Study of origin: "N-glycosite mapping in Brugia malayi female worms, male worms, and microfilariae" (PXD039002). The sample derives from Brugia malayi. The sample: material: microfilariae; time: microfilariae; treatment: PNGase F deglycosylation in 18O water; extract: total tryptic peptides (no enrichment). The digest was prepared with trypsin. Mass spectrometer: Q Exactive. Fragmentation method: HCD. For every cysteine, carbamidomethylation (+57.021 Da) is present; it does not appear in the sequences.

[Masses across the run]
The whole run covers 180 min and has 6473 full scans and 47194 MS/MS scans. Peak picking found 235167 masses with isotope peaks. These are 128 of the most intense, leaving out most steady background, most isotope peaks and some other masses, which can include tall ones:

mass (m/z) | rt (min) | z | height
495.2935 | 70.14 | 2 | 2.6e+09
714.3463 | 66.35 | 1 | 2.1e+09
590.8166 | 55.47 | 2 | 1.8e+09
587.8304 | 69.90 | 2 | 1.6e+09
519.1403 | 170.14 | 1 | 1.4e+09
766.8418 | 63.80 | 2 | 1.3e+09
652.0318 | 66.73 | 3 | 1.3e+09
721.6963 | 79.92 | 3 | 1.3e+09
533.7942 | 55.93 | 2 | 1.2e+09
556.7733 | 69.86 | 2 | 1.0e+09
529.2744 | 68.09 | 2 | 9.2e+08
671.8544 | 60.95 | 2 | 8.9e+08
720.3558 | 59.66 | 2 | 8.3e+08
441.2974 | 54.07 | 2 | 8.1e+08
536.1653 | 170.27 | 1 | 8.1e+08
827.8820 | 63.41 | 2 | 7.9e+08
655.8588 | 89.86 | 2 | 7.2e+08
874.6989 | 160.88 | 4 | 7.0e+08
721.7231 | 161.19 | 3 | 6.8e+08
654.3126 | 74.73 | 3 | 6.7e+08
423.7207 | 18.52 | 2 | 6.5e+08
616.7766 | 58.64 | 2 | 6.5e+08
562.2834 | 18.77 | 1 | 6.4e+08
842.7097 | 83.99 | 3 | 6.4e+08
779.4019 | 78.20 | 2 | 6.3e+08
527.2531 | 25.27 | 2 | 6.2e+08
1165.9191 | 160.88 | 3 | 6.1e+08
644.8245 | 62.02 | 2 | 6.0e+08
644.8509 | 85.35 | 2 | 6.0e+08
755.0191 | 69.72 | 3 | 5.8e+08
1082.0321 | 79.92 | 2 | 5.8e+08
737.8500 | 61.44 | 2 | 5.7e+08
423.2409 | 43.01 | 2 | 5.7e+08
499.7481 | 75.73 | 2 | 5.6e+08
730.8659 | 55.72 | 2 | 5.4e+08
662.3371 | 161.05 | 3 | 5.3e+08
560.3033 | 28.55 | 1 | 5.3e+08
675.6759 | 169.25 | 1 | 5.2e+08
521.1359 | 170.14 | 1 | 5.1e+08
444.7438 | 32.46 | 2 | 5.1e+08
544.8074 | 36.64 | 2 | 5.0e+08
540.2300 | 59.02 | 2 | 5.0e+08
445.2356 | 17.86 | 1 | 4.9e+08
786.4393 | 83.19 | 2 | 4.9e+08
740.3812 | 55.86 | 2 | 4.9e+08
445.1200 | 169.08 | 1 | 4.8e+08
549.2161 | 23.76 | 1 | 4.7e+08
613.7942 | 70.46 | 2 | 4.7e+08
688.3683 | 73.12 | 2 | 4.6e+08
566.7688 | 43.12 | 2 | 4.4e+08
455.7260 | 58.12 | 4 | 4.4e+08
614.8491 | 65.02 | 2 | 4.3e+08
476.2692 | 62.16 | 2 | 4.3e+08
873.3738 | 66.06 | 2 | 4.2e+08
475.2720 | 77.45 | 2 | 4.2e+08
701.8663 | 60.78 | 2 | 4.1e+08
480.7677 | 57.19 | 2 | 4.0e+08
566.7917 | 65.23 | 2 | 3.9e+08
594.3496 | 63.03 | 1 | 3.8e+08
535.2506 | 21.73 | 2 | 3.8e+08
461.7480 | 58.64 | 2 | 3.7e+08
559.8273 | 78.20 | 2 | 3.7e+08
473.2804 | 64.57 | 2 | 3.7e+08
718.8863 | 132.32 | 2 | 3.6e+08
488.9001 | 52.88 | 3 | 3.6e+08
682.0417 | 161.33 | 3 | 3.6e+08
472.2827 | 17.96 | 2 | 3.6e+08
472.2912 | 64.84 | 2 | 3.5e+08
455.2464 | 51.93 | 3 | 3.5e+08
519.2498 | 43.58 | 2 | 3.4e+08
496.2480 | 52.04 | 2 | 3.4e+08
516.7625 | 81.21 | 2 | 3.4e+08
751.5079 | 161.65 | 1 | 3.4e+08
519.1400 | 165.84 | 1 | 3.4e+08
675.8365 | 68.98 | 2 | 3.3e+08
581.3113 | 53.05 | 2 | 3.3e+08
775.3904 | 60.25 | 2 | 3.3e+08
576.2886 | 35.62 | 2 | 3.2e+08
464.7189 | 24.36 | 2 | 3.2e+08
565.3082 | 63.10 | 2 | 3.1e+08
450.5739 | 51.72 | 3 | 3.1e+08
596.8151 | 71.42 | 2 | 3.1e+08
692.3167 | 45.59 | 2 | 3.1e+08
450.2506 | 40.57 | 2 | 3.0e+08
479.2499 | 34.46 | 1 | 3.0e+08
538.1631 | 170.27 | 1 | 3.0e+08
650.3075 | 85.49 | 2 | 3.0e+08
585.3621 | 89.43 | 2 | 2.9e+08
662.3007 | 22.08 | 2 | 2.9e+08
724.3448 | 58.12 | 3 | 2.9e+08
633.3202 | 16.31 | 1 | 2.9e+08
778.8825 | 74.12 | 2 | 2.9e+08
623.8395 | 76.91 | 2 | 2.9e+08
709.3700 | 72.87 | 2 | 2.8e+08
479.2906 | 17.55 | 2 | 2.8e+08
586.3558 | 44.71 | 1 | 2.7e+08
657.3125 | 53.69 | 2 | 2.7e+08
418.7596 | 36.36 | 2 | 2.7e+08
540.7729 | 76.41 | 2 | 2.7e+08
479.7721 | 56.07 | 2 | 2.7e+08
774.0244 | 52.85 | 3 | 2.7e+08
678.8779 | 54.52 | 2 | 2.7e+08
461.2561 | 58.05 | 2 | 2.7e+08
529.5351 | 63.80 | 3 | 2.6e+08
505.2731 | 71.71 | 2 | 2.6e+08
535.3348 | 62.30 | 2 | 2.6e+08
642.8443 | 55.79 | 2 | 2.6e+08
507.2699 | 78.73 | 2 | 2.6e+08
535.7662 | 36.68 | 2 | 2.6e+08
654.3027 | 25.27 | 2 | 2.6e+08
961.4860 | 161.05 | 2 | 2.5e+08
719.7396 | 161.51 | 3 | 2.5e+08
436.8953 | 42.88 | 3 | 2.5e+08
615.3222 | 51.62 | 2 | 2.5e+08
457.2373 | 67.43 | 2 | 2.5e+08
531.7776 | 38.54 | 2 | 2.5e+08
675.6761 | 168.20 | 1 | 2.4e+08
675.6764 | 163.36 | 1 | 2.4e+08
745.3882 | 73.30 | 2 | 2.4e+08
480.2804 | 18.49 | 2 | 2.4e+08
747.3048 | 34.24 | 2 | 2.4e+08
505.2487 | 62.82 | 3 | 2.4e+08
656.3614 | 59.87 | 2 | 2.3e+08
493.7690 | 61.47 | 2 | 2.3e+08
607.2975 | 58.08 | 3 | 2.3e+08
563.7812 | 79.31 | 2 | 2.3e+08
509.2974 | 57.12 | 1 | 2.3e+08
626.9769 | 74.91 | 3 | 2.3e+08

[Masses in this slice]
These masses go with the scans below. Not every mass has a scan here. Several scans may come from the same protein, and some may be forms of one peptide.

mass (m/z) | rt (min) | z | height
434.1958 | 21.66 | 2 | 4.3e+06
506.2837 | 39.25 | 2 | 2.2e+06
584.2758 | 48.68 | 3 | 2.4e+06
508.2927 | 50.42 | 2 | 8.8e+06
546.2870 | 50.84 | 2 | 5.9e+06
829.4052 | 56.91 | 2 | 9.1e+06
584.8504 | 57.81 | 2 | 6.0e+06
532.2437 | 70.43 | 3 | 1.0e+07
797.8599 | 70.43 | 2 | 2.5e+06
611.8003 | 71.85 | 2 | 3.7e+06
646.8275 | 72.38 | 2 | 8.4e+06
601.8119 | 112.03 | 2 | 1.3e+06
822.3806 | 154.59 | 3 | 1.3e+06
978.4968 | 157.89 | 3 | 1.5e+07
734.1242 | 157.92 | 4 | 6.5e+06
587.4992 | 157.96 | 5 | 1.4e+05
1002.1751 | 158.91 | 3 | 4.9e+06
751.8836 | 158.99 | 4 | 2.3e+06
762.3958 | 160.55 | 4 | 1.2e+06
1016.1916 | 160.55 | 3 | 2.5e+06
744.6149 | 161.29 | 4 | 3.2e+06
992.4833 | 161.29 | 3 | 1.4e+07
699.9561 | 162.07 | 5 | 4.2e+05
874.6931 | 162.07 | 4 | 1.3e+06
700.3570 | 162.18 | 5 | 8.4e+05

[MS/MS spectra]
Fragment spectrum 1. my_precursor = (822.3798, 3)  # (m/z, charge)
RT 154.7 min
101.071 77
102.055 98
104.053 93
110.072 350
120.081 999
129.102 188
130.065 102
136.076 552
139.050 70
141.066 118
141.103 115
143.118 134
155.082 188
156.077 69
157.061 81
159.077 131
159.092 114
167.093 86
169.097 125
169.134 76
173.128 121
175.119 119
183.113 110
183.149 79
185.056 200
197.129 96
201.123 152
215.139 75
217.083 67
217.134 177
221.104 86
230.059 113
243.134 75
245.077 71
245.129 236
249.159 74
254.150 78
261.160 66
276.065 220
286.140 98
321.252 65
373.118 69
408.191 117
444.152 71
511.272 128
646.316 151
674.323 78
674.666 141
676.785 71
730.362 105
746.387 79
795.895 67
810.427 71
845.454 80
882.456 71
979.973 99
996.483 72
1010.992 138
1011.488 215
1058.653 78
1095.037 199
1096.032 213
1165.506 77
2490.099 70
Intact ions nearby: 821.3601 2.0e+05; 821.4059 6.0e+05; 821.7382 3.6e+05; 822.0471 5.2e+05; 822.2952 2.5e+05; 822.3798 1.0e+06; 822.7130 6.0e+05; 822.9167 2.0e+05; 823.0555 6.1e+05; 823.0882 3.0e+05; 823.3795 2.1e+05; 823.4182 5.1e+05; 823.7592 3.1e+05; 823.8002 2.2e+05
Explained peaks: 175.119: y1 | 511.272: y4 | 810.427: y7 | 996.483: y9 | 1010.992: y17²⁺ | 1095.037: y19²⁺ | 730.362: y19³⁺ | 276.065: b2 | 373.118: b3 | 444.152: b4 | 408.191: internal PFY | 101.071: Imm-Q | 102.055: Imm-E | 110.072: Imm-H | 120.081: Imm-F | 136.076: Imm-Y | 1011.488: y17²⁺ iso1
Peptide candidates: {"CDPAPFYLFDEIDAALDAQHR as its M+1 isotope": "fairly confident, 90%"}
Protein: Structural maintenance of chromosomes protein (Bma-smc-3, A0A1I9G278)

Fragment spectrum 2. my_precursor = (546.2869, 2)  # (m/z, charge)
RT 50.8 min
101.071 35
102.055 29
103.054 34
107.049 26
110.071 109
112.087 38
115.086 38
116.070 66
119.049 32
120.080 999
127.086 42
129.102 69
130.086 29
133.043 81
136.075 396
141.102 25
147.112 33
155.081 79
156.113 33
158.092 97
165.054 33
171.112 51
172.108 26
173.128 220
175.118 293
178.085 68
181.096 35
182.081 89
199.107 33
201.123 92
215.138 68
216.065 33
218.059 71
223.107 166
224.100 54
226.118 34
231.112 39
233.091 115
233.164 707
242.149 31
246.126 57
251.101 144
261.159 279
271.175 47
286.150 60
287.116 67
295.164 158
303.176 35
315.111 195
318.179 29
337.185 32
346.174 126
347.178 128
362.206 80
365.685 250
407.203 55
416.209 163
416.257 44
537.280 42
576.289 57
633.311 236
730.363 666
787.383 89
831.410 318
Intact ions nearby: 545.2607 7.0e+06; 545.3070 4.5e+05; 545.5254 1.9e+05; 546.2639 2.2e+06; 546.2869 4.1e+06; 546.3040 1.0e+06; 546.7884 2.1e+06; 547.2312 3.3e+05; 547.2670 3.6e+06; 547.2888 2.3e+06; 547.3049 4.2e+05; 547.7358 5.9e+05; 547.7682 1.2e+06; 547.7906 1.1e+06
Explained peaks: 175.118: y1 | 303.176: y2 | 416.257: y3 | 576.289: y4 | 633.311: y5 | 730.363: y6 | 365.685: y6²⁺ | 831.410: y7 | 416.209: y7²⁺ | 261.159: b2 | 362.206: b3 | 158.092: y1-NH3 | 286.150: y2-NH3 | 407.203: y7-H2O²⁺ | 233.164: a2 | 537.280: precursor-H2O²⁺ | 127.086: internal PG-CO | 155.081: internal PG | 171.112: internal TP-CO | 181.096: internal TP-H2O | 199.107: internal TP | 215.138: internal IT | 218.059: internal GC | 242.149: internal IQ | 315.111: internal PGC | 101.071: Imm-Q | 112.087: Imm-R-NH3 | 120.080: Imm-F | 133.043: Imm-C(cam)
Peptide candidates: {"FITPGCIQR": "confident, 99%"}
Protein: FXNA-like protease (Bm1828, A0A0H5SIY5)

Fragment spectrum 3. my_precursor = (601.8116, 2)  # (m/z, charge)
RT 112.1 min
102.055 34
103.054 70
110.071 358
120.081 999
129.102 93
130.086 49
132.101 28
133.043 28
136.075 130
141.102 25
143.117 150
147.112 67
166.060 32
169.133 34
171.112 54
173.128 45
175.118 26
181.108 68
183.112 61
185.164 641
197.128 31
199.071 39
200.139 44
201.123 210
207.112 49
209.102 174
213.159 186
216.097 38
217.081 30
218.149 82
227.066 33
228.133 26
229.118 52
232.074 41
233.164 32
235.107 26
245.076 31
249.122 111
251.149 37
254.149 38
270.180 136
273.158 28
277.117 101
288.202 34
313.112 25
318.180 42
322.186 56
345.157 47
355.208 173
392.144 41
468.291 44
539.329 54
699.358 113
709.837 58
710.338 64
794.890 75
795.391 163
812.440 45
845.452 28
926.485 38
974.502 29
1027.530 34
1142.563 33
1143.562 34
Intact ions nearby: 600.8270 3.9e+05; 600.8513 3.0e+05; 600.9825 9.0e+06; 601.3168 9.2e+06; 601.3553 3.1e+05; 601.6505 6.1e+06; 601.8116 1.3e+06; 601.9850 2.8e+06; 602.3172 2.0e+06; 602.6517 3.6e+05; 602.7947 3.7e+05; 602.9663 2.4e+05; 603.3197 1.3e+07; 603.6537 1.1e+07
Explained peaks: 147.112: y1 | 845.452: y7 | 974.502: y8 | 229.118: b2 | 699.358: b6 | 129.102: y1-H2O | 130.086: y1-NH3 | 201.123: a2 | 102.055: Imm-E
Peptide candidates: {"DLEDLLEDIK": "leaning, 70%", "anything else": "doubtful, 30%"}
Protein: Splicing factor Cactin (Bma-cacn-1, A0A1P6C707), if the peptide is right

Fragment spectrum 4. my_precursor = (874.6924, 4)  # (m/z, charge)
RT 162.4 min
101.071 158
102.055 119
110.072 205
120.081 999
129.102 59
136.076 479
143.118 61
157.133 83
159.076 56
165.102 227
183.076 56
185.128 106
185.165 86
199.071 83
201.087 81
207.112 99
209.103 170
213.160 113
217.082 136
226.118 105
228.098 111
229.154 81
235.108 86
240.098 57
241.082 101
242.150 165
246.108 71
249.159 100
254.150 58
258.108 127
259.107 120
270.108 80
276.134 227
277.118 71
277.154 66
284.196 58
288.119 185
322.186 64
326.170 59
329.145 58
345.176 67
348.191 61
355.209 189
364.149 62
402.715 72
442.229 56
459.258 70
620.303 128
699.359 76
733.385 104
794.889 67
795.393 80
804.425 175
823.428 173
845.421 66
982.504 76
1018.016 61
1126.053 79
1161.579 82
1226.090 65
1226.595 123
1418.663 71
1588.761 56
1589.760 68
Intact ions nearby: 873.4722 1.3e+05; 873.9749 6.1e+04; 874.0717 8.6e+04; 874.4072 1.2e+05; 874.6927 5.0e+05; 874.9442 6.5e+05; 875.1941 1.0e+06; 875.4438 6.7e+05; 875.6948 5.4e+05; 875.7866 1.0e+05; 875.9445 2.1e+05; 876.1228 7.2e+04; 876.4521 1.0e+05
Explained peaks: 355.209: y3 | 699.359: y6 | 1418.663: y12 | 1588.761: y14 | 794.889: y14²⁺ | 982.504: y17²⁺ | 1018.016: y18²⁺ | 1126.053: y20²⁺ | 1161.579: y21²⁺ | 1226.090: y22²⁺ | 276.134: b2 | 620.303: b6 | 733.385: b7 | 804.425: b8 | 129.102: y1-H2O | 259.107: b2-NH3 | 157.133: internal LA-CO | 159.076: internal SA | 183.076: internal EA-H2O | 185.128: internal LA | 185.165: internal VL-CO | 199.071: internal SE-H2O | 201.087: internal EA | 207.112: internal AY-CO | 209.103: internal HA | 213.160: internal VL | 217.082: internal SE | 228.098: internal SSA-H2O | 235.108: internal AY | 240.098: internal QE-H2O | 242.150: internal LQ | 246.108: internal SSA | 249.159: internal YL-CO | 258.108: internal QE | 270.108: internal EAS-H2O | 277.118: internal FE | 277.154: internal YL | 284.196: internal AVL | 288.119: internal EAS | 322.186: internal AIH | 329.145: internal QEA | 345.176: internal SSAV | 348.191: internal AYL | 364.149: internal EAY | 442.229: internal ALQE | 101.071: Imm-Q | 102.055: Imm-E | 110.072: Imm-H | 120.081: Imm-F | 136.076: Imm-Y | 795.393: y14²⁺ iso1 | 1226.595: y22²⁺ iso1 | 1589.760: y14 iso1
Peptide candidates: {"FQSSAVLALQEASEAYLVGLFEDTNLCAIHAK": "fairly confident, 90%"}
Protein: a variant or close relative of Bm4536 (Bm4536, A0A0H5S6P0)

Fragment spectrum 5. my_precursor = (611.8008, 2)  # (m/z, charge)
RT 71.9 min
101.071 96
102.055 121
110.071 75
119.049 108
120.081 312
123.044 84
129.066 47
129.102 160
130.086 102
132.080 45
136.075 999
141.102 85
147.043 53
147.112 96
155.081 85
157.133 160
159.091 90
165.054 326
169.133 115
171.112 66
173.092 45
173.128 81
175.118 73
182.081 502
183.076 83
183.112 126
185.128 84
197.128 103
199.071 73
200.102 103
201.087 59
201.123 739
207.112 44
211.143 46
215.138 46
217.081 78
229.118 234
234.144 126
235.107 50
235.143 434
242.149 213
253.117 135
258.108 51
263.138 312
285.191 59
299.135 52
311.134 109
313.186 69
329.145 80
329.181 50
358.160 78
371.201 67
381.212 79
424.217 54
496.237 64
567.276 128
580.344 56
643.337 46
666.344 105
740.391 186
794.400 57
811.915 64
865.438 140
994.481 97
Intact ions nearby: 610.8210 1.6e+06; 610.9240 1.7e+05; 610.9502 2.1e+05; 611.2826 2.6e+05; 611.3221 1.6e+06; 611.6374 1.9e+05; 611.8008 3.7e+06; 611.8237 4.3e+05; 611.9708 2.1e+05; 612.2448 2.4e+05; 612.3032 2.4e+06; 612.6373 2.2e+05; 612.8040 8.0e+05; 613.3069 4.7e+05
Explained peaks: 147.112: y1 | 234.144: y2 | 381.212: y3 | 496.237: y4 | 567.276: y5 | 666.344: y6 | 794.400: y7 | 865.438: y8 | 994.481: y9 | 229.118: b2 | 358.160: b3 | 129.102: y1-H2O | 130.086: y1-NH3 | 424.217: y8-H2O²⁺ | 201.123: a2 | 311.134: internal EAQ-H2O | 329.145: internal EAQ | 101.071: Imm-Q | 102.055: Imm-E | 120.081: Imm-F
Peptide candidates: {"DLEAQVADFSK": "confident, 99%"}
Protein: Structural maintenance of chromosomes protein (Bma-smc-3, A0A1I9G278)

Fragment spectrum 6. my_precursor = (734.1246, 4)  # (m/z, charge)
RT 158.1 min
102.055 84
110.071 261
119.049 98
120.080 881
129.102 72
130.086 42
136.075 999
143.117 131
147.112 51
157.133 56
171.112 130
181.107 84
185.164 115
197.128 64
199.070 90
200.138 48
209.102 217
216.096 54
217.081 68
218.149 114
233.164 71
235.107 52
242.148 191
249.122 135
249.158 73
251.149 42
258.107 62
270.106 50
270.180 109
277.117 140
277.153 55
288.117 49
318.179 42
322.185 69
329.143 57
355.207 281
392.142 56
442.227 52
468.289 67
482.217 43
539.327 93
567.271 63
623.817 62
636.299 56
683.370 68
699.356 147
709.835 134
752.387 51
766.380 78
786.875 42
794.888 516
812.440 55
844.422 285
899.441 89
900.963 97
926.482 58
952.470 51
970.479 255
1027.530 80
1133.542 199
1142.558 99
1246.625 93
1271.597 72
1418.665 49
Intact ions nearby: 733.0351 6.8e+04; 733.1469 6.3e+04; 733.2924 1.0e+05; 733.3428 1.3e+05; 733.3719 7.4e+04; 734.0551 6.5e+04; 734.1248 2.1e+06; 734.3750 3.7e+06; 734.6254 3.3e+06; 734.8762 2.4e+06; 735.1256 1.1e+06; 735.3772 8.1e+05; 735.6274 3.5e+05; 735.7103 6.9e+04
Explained peaks: 147.112: y1 | 218.149: y2 | 355.207: y3 | 468.289: y4 | 539.327: y5 | 699.356: y6 | 812.440: y7 | 926.482: y8 | 1027.530: y9 | 1142.558: y10 | 1271.597: y11 | 636.299: y11²⁺ | 1418.665: y12 | 709.835: y12²⁺ | 766.380: y13²⁺ | 794.888: y14²⁺ | 844.422: y15²⁺ | 900.963: y16²⁺ | 171.112: b2 | 242.148: b3 | 683.370: b7 | 899.441: b9 | 970.479: b10 | 1133.542: b11 | 1246.625: b12 | 129.102: y1-H2O | 130.086: y1-NH3 | 200.138: y2-H2O | 752.387: b8-H2O | 952.470: b10-H2O | 143.117: a2 | 181.107: internal HA-CO | 199.070: internal SE-H2O | 209.102: internal HA | 216.096: internal TN | 217.081: internal SE | 235.107: internal AY | 249.122: internal FE-CO | 249.158: internal YL-CO | 251.149: internal IH | 258.107: internal QE | 270.106: internal EAS-H2O | 270.180: internal LVG | 277.117: internal FE | 277.153: internal YL | 288.117: internal EAS | 318.179: internal GLF | 322.185: internal AIH | 329.143: internal QEA | 392.142: internal FED | 442.227: internal ALQE | 482.217: internal CAIH | 102.055: Imm-E | 110.071: Imm-H | 120.080: Imm-F | 136.075: Imm-Y
Peptide candidates: {"IGALQEASEAYLVGLFEDTNLCAIHAK": "confident, 99%"}
Protein: Bm4536 (Bm4536, A0A0H5S6P0)

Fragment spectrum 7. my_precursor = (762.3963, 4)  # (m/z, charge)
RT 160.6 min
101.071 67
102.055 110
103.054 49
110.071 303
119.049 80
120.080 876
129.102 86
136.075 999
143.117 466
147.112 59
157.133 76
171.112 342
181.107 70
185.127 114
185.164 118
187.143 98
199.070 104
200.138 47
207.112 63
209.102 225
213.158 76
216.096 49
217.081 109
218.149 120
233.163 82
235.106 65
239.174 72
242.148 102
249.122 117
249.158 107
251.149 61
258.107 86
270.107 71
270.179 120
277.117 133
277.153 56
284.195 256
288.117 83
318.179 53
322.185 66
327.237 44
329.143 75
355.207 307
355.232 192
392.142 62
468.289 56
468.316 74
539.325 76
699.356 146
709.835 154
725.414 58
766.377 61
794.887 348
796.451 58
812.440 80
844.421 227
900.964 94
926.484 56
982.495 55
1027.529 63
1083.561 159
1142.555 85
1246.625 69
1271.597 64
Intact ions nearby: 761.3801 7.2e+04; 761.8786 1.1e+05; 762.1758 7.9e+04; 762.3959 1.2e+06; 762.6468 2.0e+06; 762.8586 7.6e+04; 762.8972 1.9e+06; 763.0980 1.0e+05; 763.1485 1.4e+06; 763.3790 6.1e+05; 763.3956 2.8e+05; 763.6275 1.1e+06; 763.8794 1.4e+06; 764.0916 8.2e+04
Compared with scan 4, the neutral mass is about 449.18 Da lighter. Shared peaks include that scan's y3, y6, y14²⁺ and y17²⁺. Shifted by that mass: that scan's b7 to 284.195 (b3 here), b8 to 355.232 (b4 here).
Explained peaks: 147.112: y1 | 218.149: y2 | 355.207: y3 | 468.289: y4 | 539.325: y5 | 699.356: y6 | 812.440: y7 | 926.484: y8 | 1027.529: y9 | 1142.555: y10 | 1271.597: y11 | 709.835: y12²⁺ | 766.377: y13²⁺ | 794.887: y14²⁺ | 844.421: y15²⁺ | 900.964: y16²⁺ | 982.495: y17²⁺ | 171.112: b2 | 284.195: b3 | 355.232: b4 | 468.316: b5 | 725.414: b7 | 796.451: b8 | 1083.561: b11 | 1246.625: b12 | 129.102: y1-H2O | 200.138: y2-H2O | 143.117: a2 | 327.237: a4 | 157.133: internal LA-CO | 181.107: internal HA-CO | 185.127: internal LA | 185.164: internal VL-CO | 199.070: internal SE-H2O | 207.112: internal AY-CO | 209.102: internal HA | 213.158: internal VL | 216.096: internal TN | 217.081: internal SE | 235.106: internal AY | 242.148: internal LQ | 249.122: internal FE-CO | 249.158: internal YL-CO | 251.149: internal IH | 258.107: internal QE | 270.107: internal EAS-H2O | 270.179: internal LVG | 277.117: internal FE | 277.153: internal YL | 288.117: internal EAS | 318.179: internal GLF | 322.185: internal AIH | 329.143: internal QEA | 392.142: internal FED | 101.071: Imm-Q | 102.055: Imm-E | 110.071: Imm-H | 120.080: Imm-F | 136.075: Imm-Y
Peptide candidates: {"AVLALQEASEAYLVGLFEDTNLCAIHAK": "confident, 99%"}
Protein: a variant or close relative of Bm4536 (Bm4536, A0A0H5S6P0)

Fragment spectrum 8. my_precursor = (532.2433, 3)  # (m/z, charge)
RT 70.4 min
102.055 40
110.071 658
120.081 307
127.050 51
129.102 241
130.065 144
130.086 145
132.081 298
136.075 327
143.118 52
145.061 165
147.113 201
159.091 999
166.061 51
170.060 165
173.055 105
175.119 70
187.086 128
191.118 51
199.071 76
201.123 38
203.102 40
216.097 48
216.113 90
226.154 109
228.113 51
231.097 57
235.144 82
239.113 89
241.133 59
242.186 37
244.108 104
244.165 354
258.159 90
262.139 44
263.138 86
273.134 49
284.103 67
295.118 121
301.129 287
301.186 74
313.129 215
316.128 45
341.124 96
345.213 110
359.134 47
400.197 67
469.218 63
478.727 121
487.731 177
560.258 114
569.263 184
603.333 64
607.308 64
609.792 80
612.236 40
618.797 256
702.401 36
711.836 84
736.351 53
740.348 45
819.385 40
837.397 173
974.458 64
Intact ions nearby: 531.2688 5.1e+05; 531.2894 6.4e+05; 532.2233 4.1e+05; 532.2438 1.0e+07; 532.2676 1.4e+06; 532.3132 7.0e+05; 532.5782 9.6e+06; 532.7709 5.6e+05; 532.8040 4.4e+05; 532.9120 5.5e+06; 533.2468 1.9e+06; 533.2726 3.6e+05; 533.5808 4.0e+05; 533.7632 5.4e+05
Explained peaks: 147.113: y1 | 244.165: y2 | 345.213: y3 | 607.308: y5 | 736.351: y6 | 837.397: y7 | 974.458: y8 | 487.731: y8²⁺ | 569.263: y9²⁺ | 618.797: y10²⁺ | 711.836: y11²⁺ | 740.348: y12²⁺ | 173.055: b2 | 359.134: b3 | 129.102: y1-H2O | 130.086: y1-NH3 | 226.154: y2-H2O | 819.385: y7-H2O | 478.727: y8-H2O²⁺ | 560.258: y9-H2O²⁺ | 609.792: y10-H2O²⁺ | 341.124: b3-H2O | 145.061: a2 | 203.102: internal TE-CO | 216.113: internal GW-CO | 231.097: internal TE | 235.144: internal VY-CO | 239.113: internal HT | 244.108: internal GW | 263.138: internal VY | 273.134: internal YH-CO | 301.129: internal YH | 400.197: internal VYH | 102.055: Imm-E | 110.071: Imm-H | 120.081: Imm-F | 136.075: Imm-Y | 159.091: Imm-W
Peptide candidates: {"N[Deamidated]GWVYHTEFDTPK": "confident, 99%"}
Protein: FXNA-like protease (Bm1828, A0A0H5SIY5)

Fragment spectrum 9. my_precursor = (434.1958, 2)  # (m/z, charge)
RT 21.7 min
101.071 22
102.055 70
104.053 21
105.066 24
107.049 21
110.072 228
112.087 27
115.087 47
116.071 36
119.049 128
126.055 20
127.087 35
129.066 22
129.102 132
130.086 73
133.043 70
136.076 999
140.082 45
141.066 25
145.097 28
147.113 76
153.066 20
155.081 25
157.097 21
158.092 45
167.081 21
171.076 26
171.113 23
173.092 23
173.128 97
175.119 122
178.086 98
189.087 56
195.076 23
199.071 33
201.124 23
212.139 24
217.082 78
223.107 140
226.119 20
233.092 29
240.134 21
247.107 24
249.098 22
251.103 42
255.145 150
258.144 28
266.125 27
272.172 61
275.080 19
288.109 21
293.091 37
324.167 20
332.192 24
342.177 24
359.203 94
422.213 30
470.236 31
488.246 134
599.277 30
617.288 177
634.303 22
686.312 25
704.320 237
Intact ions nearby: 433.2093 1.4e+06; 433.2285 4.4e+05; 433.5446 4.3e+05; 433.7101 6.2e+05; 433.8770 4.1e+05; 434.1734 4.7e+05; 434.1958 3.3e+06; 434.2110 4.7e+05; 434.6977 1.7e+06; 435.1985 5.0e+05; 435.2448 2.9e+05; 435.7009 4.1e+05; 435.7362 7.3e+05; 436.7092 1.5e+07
Explained peaks: 175.119: y1 | 272.172: y2 | 359.203: y3 | 488.246: y4 | 617.288: y5 | 704.320: y6 | 251.103: b2 | 158.092: y1-NH3 | 255.145: y2-NH3 | 342.177: y3-NH3 | 470.236: y4-H2O | 599.277: y5-H2O | 686.312: y6-H2O | 233.092: b2-H2O | 223.107: a2 | 189.087: internal SE-CO | 199.071: internal SE-H2O | 217.082: internal SE | 102.055: Imm-E | 112.087: Imm-R-NH3 | 136.076: Imm-Y
Peptide candidates: {"YSEESPR": "confident, 99%"}
Protein: FXNA-like protease (Bm1828, A0A0H5SIY5)

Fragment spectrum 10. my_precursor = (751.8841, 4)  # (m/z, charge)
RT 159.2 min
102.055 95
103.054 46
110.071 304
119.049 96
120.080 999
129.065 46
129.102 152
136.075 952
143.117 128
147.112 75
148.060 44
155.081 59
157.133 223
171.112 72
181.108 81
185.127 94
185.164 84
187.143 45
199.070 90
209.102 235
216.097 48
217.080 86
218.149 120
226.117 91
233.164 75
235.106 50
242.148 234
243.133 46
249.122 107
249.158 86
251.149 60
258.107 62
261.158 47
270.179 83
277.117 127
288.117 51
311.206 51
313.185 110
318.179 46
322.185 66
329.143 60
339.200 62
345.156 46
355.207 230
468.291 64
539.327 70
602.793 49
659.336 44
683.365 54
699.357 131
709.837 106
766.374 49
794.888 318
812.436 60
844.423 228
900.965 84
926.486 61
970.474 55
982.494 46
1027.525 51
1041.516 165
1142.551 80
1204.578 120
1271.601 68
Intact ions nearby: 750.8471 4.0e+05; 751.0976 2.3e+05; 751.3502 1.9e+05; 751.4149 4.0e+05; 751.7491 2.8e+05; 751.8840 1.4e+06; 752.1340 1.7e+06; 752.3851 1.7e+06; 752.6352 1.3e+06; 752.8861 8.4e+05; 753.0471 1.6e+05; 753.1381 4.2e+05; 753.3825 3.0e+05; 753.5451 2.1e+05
Against scan 6, this peptide measures about 71.04 Da heavier. Shared peaks include scan 6's y9, y10, y11, y12²⁺, y13²⁺, y14²⁺, y15²⁺ and y16²⁺. Shifted by that mass: scan 6's b2 to 242.148 (b3 here), b3 to 313.185 (b4 here), b9 to 970.474 (b10 here), b10 to 1041.516 (b11 here), b11 to 1204.578 (b12 here).
Explained peaks: 147.112: y1 | 218.149: y2 | 355.207: y3 | 468.291: y4 | 539.327: y5 | 699.357: y6 | 812.436: y7 | 926.486: y8 | 1027.525: y9 | 1142.551: y10 | 1271.601: y11 | 709.837: y12²⁺ | 766.374: y13²⁺ | 794.888: y14²⁺ | 844.423: y15²⁺ | 900.965: y16²⁺ | 982.494: y17²⁺ | 185.127: b2 | 242.148: b3 | 313.185: b4 | 683.365: b7 | 970.474: b10 | 1041.516: b11 | 1204.578: b12 | 129.102: y1-H2O | 157.133: a2 | 129.065: internal GA | 143.117: internal IG-CO | 171.112: internal IG | 181.108: internal HA-CO | 199.070: internal SE-H2O | 209.102: internal HA | 216.097: internal TN | 217.080: internal SE | 233.164: internal LF-CO | 235.106: internal AY | 249.122: internal FE-CO | 251.149: internal IH | 258.107: internal QE | 261.158: internal LF | 270.179: internal LVG | 277.117: internal FE | 288.117: internal EAS | 318.179: internal GLF | 322.185: internal AIH | 329.143: internal QEA | 345.156: internal LCA | 102.055: Imm-E | 110.071: Imm-H | 120.080: Imm-F | 136.075: Imm-Y
Peptide candidates: {"AIGALQEASEAYLVGLFEDTNLCAIHAK": "confident, 99%"}
Protein: Bm4536 (Bm4536, A0A0H5S6P0)

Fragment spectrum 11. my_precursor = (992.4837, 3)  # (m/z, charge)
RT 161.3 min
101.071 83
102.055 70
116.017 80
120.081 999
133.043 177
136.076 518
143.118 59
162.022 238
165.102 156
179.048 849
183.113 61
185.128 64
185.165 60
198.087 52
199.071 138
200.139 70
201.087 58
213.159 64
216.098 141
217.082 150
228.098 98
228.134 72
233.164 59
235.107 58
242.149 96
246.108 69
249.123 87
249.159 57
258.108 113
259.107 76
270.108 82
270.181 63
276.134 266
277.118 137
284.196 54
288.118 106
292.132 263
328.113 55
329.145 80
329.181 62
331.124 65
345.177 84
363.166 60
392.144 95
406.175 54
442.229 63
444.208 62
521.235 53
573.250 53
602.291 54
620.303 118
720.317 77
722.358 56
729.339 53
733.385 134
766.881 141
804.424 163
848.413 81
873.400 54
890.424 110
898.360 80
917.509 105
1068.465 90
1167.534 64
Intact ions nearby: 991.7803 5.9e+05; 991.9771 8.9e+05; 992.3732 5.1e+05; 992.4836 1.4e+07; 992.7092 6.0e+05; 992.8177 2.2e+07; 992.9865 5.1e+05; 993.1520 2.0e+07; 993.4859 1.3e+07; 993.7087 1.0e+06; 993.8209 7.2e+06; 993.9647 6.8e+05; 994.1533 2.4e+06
Compared with scan 4, this peptide measures about 520.31 Da lighter. The peaks in common include scan 4's b2, b6, b7 and b8. Moved by the same mass: scan 4's y6 to 179.048 (y1 here), y12 to 898.360 (y7 here), y14 to 1068.465 (y9 here).
Explained peaks: 179.048: y1 | 292.132: y2 | 406.175: y3 | 898.360: y7 | 1068.465: y9 | 1167.534: y10 | 276.134: b2 | 363.166: b3 | 521.235: b5 | 620.303: b6 | 733.385: b7 | 804.424: b8 | 917.509: b9 | 259.107: b2-NH3 | 602.291: b6-H2O | 185.128: internal LA | 185.165: internal VL-CO | 198.087: internal QS-H2O | 199.071: internal SE-H2O | 200.139: internal NL-CO | 201.087: internal EA | 213.159: internal VL | 216.098: internal QS | 217.082: internal SE | 228.098: internal SSA-H2O | 228.134: internal NL | 235.107: internal AY | 242.149: internal LQ | 246.108: internal SSA | 249.123: internal FE-CO | 258.108: internal QE | 270.108: internal EAS-H2O | 270.181: internal LVG | 277.118: internal FE | 284.196: internal AVL | 288.118: internal EAS | 329.145: internal QEA | 329.181: internal TNL | 331.124: internal DTN | 345.177: internal SSAV | 392.144: internal FED | 442.229: internal ALQE | 444.208: internal DTNL | 101.071: Imm-Q | 102.055: Imm-E | 120.081: Imm-F | 133.043: Imm-C(cam) | 136.076: Imm-Y
Peptide candidates: {"FQSSAVLALQEASEAYLVGLFEDTNLC": "confident, 99%"}
Protein: a variant or close relative of Bm4536 (Bm4536, A0A0H5S6P0)

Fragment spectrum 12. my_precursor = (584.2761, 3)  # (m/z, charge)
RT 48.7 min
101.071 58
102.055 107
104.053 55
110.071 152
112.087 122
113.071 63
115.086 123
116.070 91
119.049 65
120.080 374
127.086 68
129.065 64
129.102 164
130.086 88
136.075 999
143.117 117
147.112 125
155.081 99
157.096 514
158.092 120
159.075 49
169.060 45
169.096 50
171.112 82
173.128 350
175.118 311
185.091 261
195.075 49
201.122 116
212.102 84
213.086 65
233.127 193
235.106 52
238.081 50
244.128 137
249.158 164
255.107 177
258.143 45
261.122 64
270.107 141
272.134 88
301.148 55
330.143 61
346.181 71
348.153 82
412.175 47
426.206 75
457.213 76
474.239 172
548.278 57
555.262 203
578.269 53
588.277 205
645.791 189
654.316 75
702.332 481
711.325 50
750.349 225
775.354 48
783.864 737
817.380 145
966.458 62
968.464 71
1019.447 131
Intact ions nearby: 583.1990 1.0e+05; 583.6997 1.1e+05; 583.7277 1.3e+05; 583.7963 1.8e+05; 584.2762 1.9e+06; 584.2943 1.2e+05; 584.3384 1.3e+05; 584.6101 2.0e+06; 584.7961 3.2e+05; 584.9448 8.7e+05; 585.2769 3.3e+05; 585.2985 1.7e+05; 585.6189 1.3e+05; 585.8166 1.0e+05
Explained peaks: 175.118: y1 | 346.181: y3 | 474.239: y4 | 750.349: y6 | 1019.447: y9 | 588.277: y10²⁺ | 645.791: y11²⁺ | 702.332: y12²⁺ | 783.864: y13²⁺ | 555.262: y14³⁺ | 185.091: b2 | 348.153: b3 | 158.092: y1-NH3 | 272.134: y2-NH3 | 457.213: y4-NH3 | 775.354: y13-NH3²⁺ | 330.143: b3-H2O | 157.096: a2 | 578.269: precursor-H2O³⁺ | 127.086: internal PG-CO | 155.081: internal PG | 233.127: internal PY-CO | 261.122: internal PY | 270.107: internal PGD | 426.206: internal DRPG | 548.278: internal YLDR | 101.071: Imm-Q | 102.055: Imm-E | 112.087: Imm-R-NH3 | 120.080: Imm-F | 136.075: Imm-Y
Peptide candidates: {"SPYLDRPGDFEQGNR": "confident, 99%"}
Protein: FXNA-like protease (Bm1828, A0A0H5SIY5)

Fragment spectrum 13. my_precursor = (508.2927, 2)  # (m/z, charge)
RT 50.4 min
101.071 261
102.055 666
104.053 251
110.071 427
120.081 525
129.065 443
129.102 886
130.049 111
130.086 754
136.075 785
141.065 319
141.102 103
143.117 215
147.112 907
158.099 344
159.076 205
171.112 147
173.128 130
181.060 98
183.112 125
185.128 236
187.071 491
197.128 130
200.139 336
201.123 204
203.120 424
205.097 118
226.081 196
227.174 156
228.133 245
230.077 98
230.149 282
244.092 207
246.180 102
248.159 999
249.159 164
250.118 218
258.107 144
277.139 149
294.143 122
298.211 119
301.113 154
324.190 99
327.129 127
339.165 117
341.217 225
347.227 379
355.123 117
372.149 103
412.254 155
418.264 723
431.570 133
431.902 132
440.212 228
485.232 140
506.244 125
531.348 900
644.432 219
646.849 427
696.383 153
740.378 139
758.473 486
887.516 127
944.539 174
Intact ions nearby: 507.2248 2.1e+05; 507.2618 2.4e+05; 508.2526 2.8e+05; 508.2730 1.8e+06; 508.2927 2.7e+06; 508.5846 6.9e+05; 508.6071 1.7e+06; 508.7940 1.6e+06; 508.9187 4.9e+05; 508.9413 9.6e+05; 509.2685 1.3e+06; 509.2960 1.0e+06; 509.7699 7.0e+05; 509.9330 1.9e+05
Explained peaks: 147.112: y1 | 248.159: y2 | 347.227: y3 | 418.264: y4 | 531.348: y5 | 644.432: y6 | 758.473: y7 | 887.516: y8 | 944.539: y9 | 129.065: b2 | 258.107: b3 | 372.149: b4 | 485.232: b5 | 129.102: y1-H2O | 130.086: y1-NH3 | 230.149: y2-H2O | 355.123: b4-NH3 | 101.071: a2 | 298.211: internal LLA | 301.113: internal GEN | 341.217: internal NLL | 412.254: internal NLLA | 102.055: Imm-E
Peptide candidates: {"AGENLLAVTK": "confident, 99%"}
Protein: FXNA-like protease (Bm1828, A0A0H5SIY5)

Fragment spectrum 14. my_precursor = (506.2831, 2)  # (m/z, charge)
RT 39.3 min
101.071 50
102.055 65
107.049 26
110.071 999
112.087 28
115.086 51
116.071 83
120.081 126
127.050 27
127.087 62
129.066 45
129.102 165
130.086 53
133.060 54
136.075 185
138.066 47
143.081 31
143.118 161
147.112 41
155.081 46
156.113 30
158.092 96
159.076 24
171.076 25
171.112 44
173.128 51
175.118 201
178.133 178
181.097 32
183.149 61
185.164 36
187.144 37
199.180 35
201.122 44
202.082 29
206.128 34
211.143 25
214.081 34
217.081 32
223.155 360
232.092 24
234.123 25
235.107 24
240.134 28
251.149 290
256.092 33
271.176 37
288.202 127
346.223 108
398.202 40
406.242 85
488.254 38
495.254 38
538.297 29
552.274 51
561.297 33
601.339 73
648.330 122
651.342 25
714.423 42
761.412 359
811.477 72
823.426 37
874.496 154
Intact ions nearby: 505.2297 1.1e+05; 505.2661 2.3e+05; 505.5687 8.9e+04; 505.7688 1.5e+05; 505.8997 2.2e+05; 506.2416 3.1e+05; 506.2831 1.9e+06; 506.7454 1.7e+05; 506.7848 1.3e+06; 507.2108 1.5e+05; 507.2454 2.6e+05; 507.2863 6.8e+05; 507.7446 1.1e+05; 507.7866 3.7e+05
Explained peaks: 175.118: y1 | 288.202: y2 | 561.297: y5 | 648.330: y6 | 761.412: y7 | 874.496: y8 | 251.149: b2 | 158.092: y1-NH3 | 271.176: y2-NH3 | 346.223: b3-H2O | 223.155: a2 | 173.128: internal LS-CO | 201.122: internal LS | 214.081: internal SGS-H2O | 217.081: internal SE | 232.092: internal SGS | 102.055: Imm-E | 110.071: Imm-H | 112.087: Imm-R-NH3
Peptide candidates: {"HLLSGSELR": "confident, 99%"}
Protein: FXNA-like protease (Bm1828, A0A0H5SIY5)

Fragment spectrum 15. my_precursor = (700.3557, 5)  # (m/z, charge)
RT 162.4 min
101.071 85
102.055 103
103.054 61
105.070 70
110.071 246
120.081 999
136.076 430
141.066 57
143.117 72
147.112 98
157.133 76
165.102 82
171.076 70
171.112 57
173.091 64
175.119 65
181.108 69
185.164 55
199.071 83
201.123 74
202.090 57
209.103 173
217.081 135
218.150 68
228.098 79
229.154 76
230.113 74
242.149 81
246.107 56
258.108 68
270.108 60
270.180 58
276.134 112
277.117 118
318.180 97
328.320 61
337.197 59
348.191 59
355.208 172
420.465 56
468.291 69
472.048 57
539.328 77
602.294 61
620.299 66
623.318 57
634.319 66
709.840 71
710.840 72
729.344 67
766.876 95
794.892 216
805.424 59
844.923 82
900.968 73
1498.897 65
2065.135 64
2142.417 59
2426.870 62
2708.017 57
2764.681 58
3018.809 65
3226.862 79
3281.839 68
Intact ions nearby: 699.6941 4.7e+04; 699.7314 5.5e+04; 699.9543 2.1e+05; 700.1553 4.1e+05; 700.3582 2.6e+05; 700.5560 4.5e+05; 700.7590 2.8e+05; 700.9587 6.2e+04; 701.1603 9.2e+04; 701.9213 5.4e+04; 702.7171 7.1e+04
Explained peaks: 147.112: y1 | 218.150: y2 | 355.208: y3 | 468.291: y4 | 539.328: y5 | 709.840: y12²⁺ | 794.892: y14²⁺ | 900.968: y16²⁺ | 276.134: b2 | 620.299: b6 | 201.123: y2-NH3 | 337.197: y3-H2O | 602.294: b6-H2O | 143.117: internal AV-CO | 171.112: internal AV | 181.108: internal HA-CO | 199.071: internal SE-H2O | 209.103: internal HA | 217.081: internal SE | 228.098: internal SSA-H2O | 230.113: internal QE-CO | 242.149: internal LQ | 246.107: internal SSA | 258.108: internal QE | 270.180: internal LVG | 277.117: internal FE | 318.180: internal GLF | 348.191: internal AYL | 101.071: Imm-Q | 102.055: Imm-E | 110.071: Imm-H | 120.081: Imm-F | 136.076: Imm-Y
Peptide candidates: {"FQSSAVLALQEASEAYLVGLFEDTNLCAIHAK as its M+2 isotope": "fairly confident, 90%"}
Protein: a variant or close relative of Bm4536 (Bm4536, A0A0H5S6P0)

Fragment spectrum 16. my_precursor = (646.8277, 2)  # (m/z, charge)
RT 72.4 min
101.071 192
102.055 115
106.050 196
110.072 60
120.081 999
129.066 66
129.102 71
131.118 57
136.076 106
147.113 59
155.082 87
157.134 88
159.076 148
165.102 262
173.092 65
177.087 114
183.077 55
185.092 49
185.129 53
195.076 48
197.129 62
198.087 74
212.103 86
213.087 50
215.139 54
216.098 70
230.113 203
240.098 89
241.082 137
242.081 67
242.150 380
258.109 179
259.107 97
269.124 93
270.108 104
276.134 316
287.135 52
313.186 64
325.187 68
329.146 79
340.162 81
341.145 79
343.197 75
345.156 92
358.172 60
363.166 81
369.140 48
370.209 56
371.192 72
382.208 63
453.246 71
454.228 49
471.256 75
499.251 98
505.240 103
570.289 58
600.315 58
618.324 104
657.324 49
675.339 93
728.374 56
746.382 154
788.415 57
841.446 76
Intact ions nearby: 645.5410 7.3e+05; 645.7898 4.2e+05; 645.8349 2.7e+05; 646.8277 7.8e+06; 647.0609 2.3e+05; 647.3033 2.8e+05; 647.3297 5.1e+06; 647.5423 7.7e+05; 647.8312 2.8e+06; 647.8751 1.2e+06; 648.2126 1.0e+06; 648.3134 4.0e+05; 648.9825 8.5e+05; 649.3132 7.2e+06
Explained peaks: 106.050: y1 | 177.087: y2 | 788.415: y8 | 276.134: b2 | 363.166: b3 | 505.240: b5 | 618.324: b6 | 746.382: b8 | 159.076: y2-H2O | 259.107: b2-NH3 | 345.156: b3-H2O | 600.315: b6-H2O | 728.374: b8-H2O | 212.103: internal SAA-H2O | 230.113: internal SAA | 242.150: internal AIG | 269.124: internal QSA-H2O | 287.135: internal QSA | 313.186: internal ALQ | 329.146: internal QEA | 343.197: internal SAAI | 358.172: internal QSAA | 370.209: internal GALQ | 371.192: internal LQE | 101.071: Imm-Q | 102.055: Imm-E | 120.081: Imm-F
Peptide candidates: {"FQSAAIGALQEAS": "confident, 99%"}
Protein: Bm4536 (Bm4536, A0A0H5S6P0)

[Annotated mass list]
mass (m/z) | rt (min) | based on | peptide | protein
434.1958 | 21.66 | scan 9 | YSEESPR | FXNA-like protease (A0A0H5SIY5)
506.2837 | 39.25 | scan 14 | HLLSGSELR | FXNA-like protease (A0A0H5SIY5)
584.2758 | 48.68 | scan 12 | SPYLDRPGDFEQGNR | FXNA-like protease (A0A0H5SIY5)
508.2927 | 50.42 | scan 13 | AGENLLAVTK | FXNA-like protease (A0A0H5SIY5)
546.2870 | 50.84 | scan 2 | FITPGCIQR | FXNA-like protease (A0A0H5SIY5)
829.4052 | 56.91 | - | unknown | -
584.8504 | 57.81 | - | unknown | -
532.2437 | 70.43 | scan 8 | N[Deamidated]GWVYHTEFDTPK | FXNA-like protease (A0A0H5SIY5)
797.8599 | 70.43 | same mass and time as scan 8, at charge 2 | N[Deamidated]GWVYHTEFDTPK | FXNA-like protease (A0A0H5SIY5)
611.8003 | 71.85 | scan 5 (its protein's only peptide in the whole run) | DLEAQVADFSK | Bma-smc-3 (rests on one peptide)
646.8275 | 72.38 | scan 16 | FQSAAIGALQEAS | Bm4536 (A0A0H5S6P0)
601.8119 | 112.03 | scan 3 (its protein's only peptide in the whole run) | DLEDLLEDIK (uncertain) | Bma-cacn-1, if the peptide is right (rests on one peptide)
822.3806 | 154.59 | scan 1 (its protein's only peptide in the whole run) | CDPAPFYLFDEIDAALDAQHR as its M+1 isotope | Bma-smc-3 (rests on one peptide)
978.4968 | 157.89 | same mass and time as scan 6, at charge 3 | IGALQEASEAYLVGLFEDTNLCAIHAK | Bm4536 (A0A0H5S6P0)
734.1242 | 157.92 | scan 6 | IGALQEASEAYLVGLFEDTNLCAIHAK | Bm4536 (A0A0H5S6P0)
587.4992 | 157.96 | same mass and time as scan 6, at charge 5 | IGALQEASEAYLVGLFEDTNLCAIHAK | Bm4536 (A0A0H5S6P0)
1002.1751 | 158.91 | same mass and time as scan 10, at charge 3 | AIGALQEASEAYLVGLFEDTNLCAIHAK | Bm4536 (A0A0H5S6P0)
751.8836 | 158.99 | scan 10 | AIGALQEASEAYLVGLFEDTNLCAIHAK | Bm4536 (A0A0H5S6P0)
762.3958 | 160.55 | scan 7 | AVLALQEASEAYLVGLFEDTNLCAIHAK | a variant or close relative of Bm4536 (A0A0H5S6P0)
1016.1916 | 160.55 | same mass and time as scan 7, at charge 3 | AVLALQEASEAYLVGLFEDTNLCAIHAK | a variant or close relative of Bm4536 (A0A0H5S6P0)
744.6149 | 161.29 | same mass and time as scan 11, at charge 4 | FQSSAVLALQEASEAYLVGLFEDTNLC | a variant or close relative of Bm4536 (A0A0H5S6P0)
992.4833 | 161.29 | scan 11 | FQSSAVLALQEASEAYLVGLFEDTNLC | a variant or close relative of Bm4536 (A0A0H5S6P0)
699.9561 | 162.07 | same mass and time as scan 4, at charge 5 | FQSSAVLALQEASEAYLVGLFEDTNLCAIHAK | a variant or close relative of Bm4536 (A0A0H5S6P0)
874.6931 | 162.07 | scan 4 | FQSSAVLALQEASEAYLVGLFEDTNLCAIHAK | a variant or close relative of Bm4536 (A0A0H5S6P0)
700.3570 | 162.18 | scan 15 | FQSSAVLALQEASEAYLVGLFEDTNLCAIHAK as its M+2 isotope | a variant or close relative of Bm4536 (A0A0H5S6P0)

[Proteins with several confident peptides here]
- Scans 1 and 5: 2 peptides of Structural maintenance of chromosomes protein (Bma-smc-3, A0A1I9G278). These scans cover residues 912-922 and 1121-1141 of its 1326 residues.
- Scans 2, 8, 9, 12, 13 and 14: 6 peptides of FXNA-like protease (Bm1828, A0A0H5SIY5). These scans cover residues 322-353, 358-372, 647-653 and 755-763 of its 902 residues.
- Scans 4, 6, 7, 10, 11, 15 and 16: 6 peptides of Bm4536 (Bm4536, A0A0H5S6P0) or of its close relatives.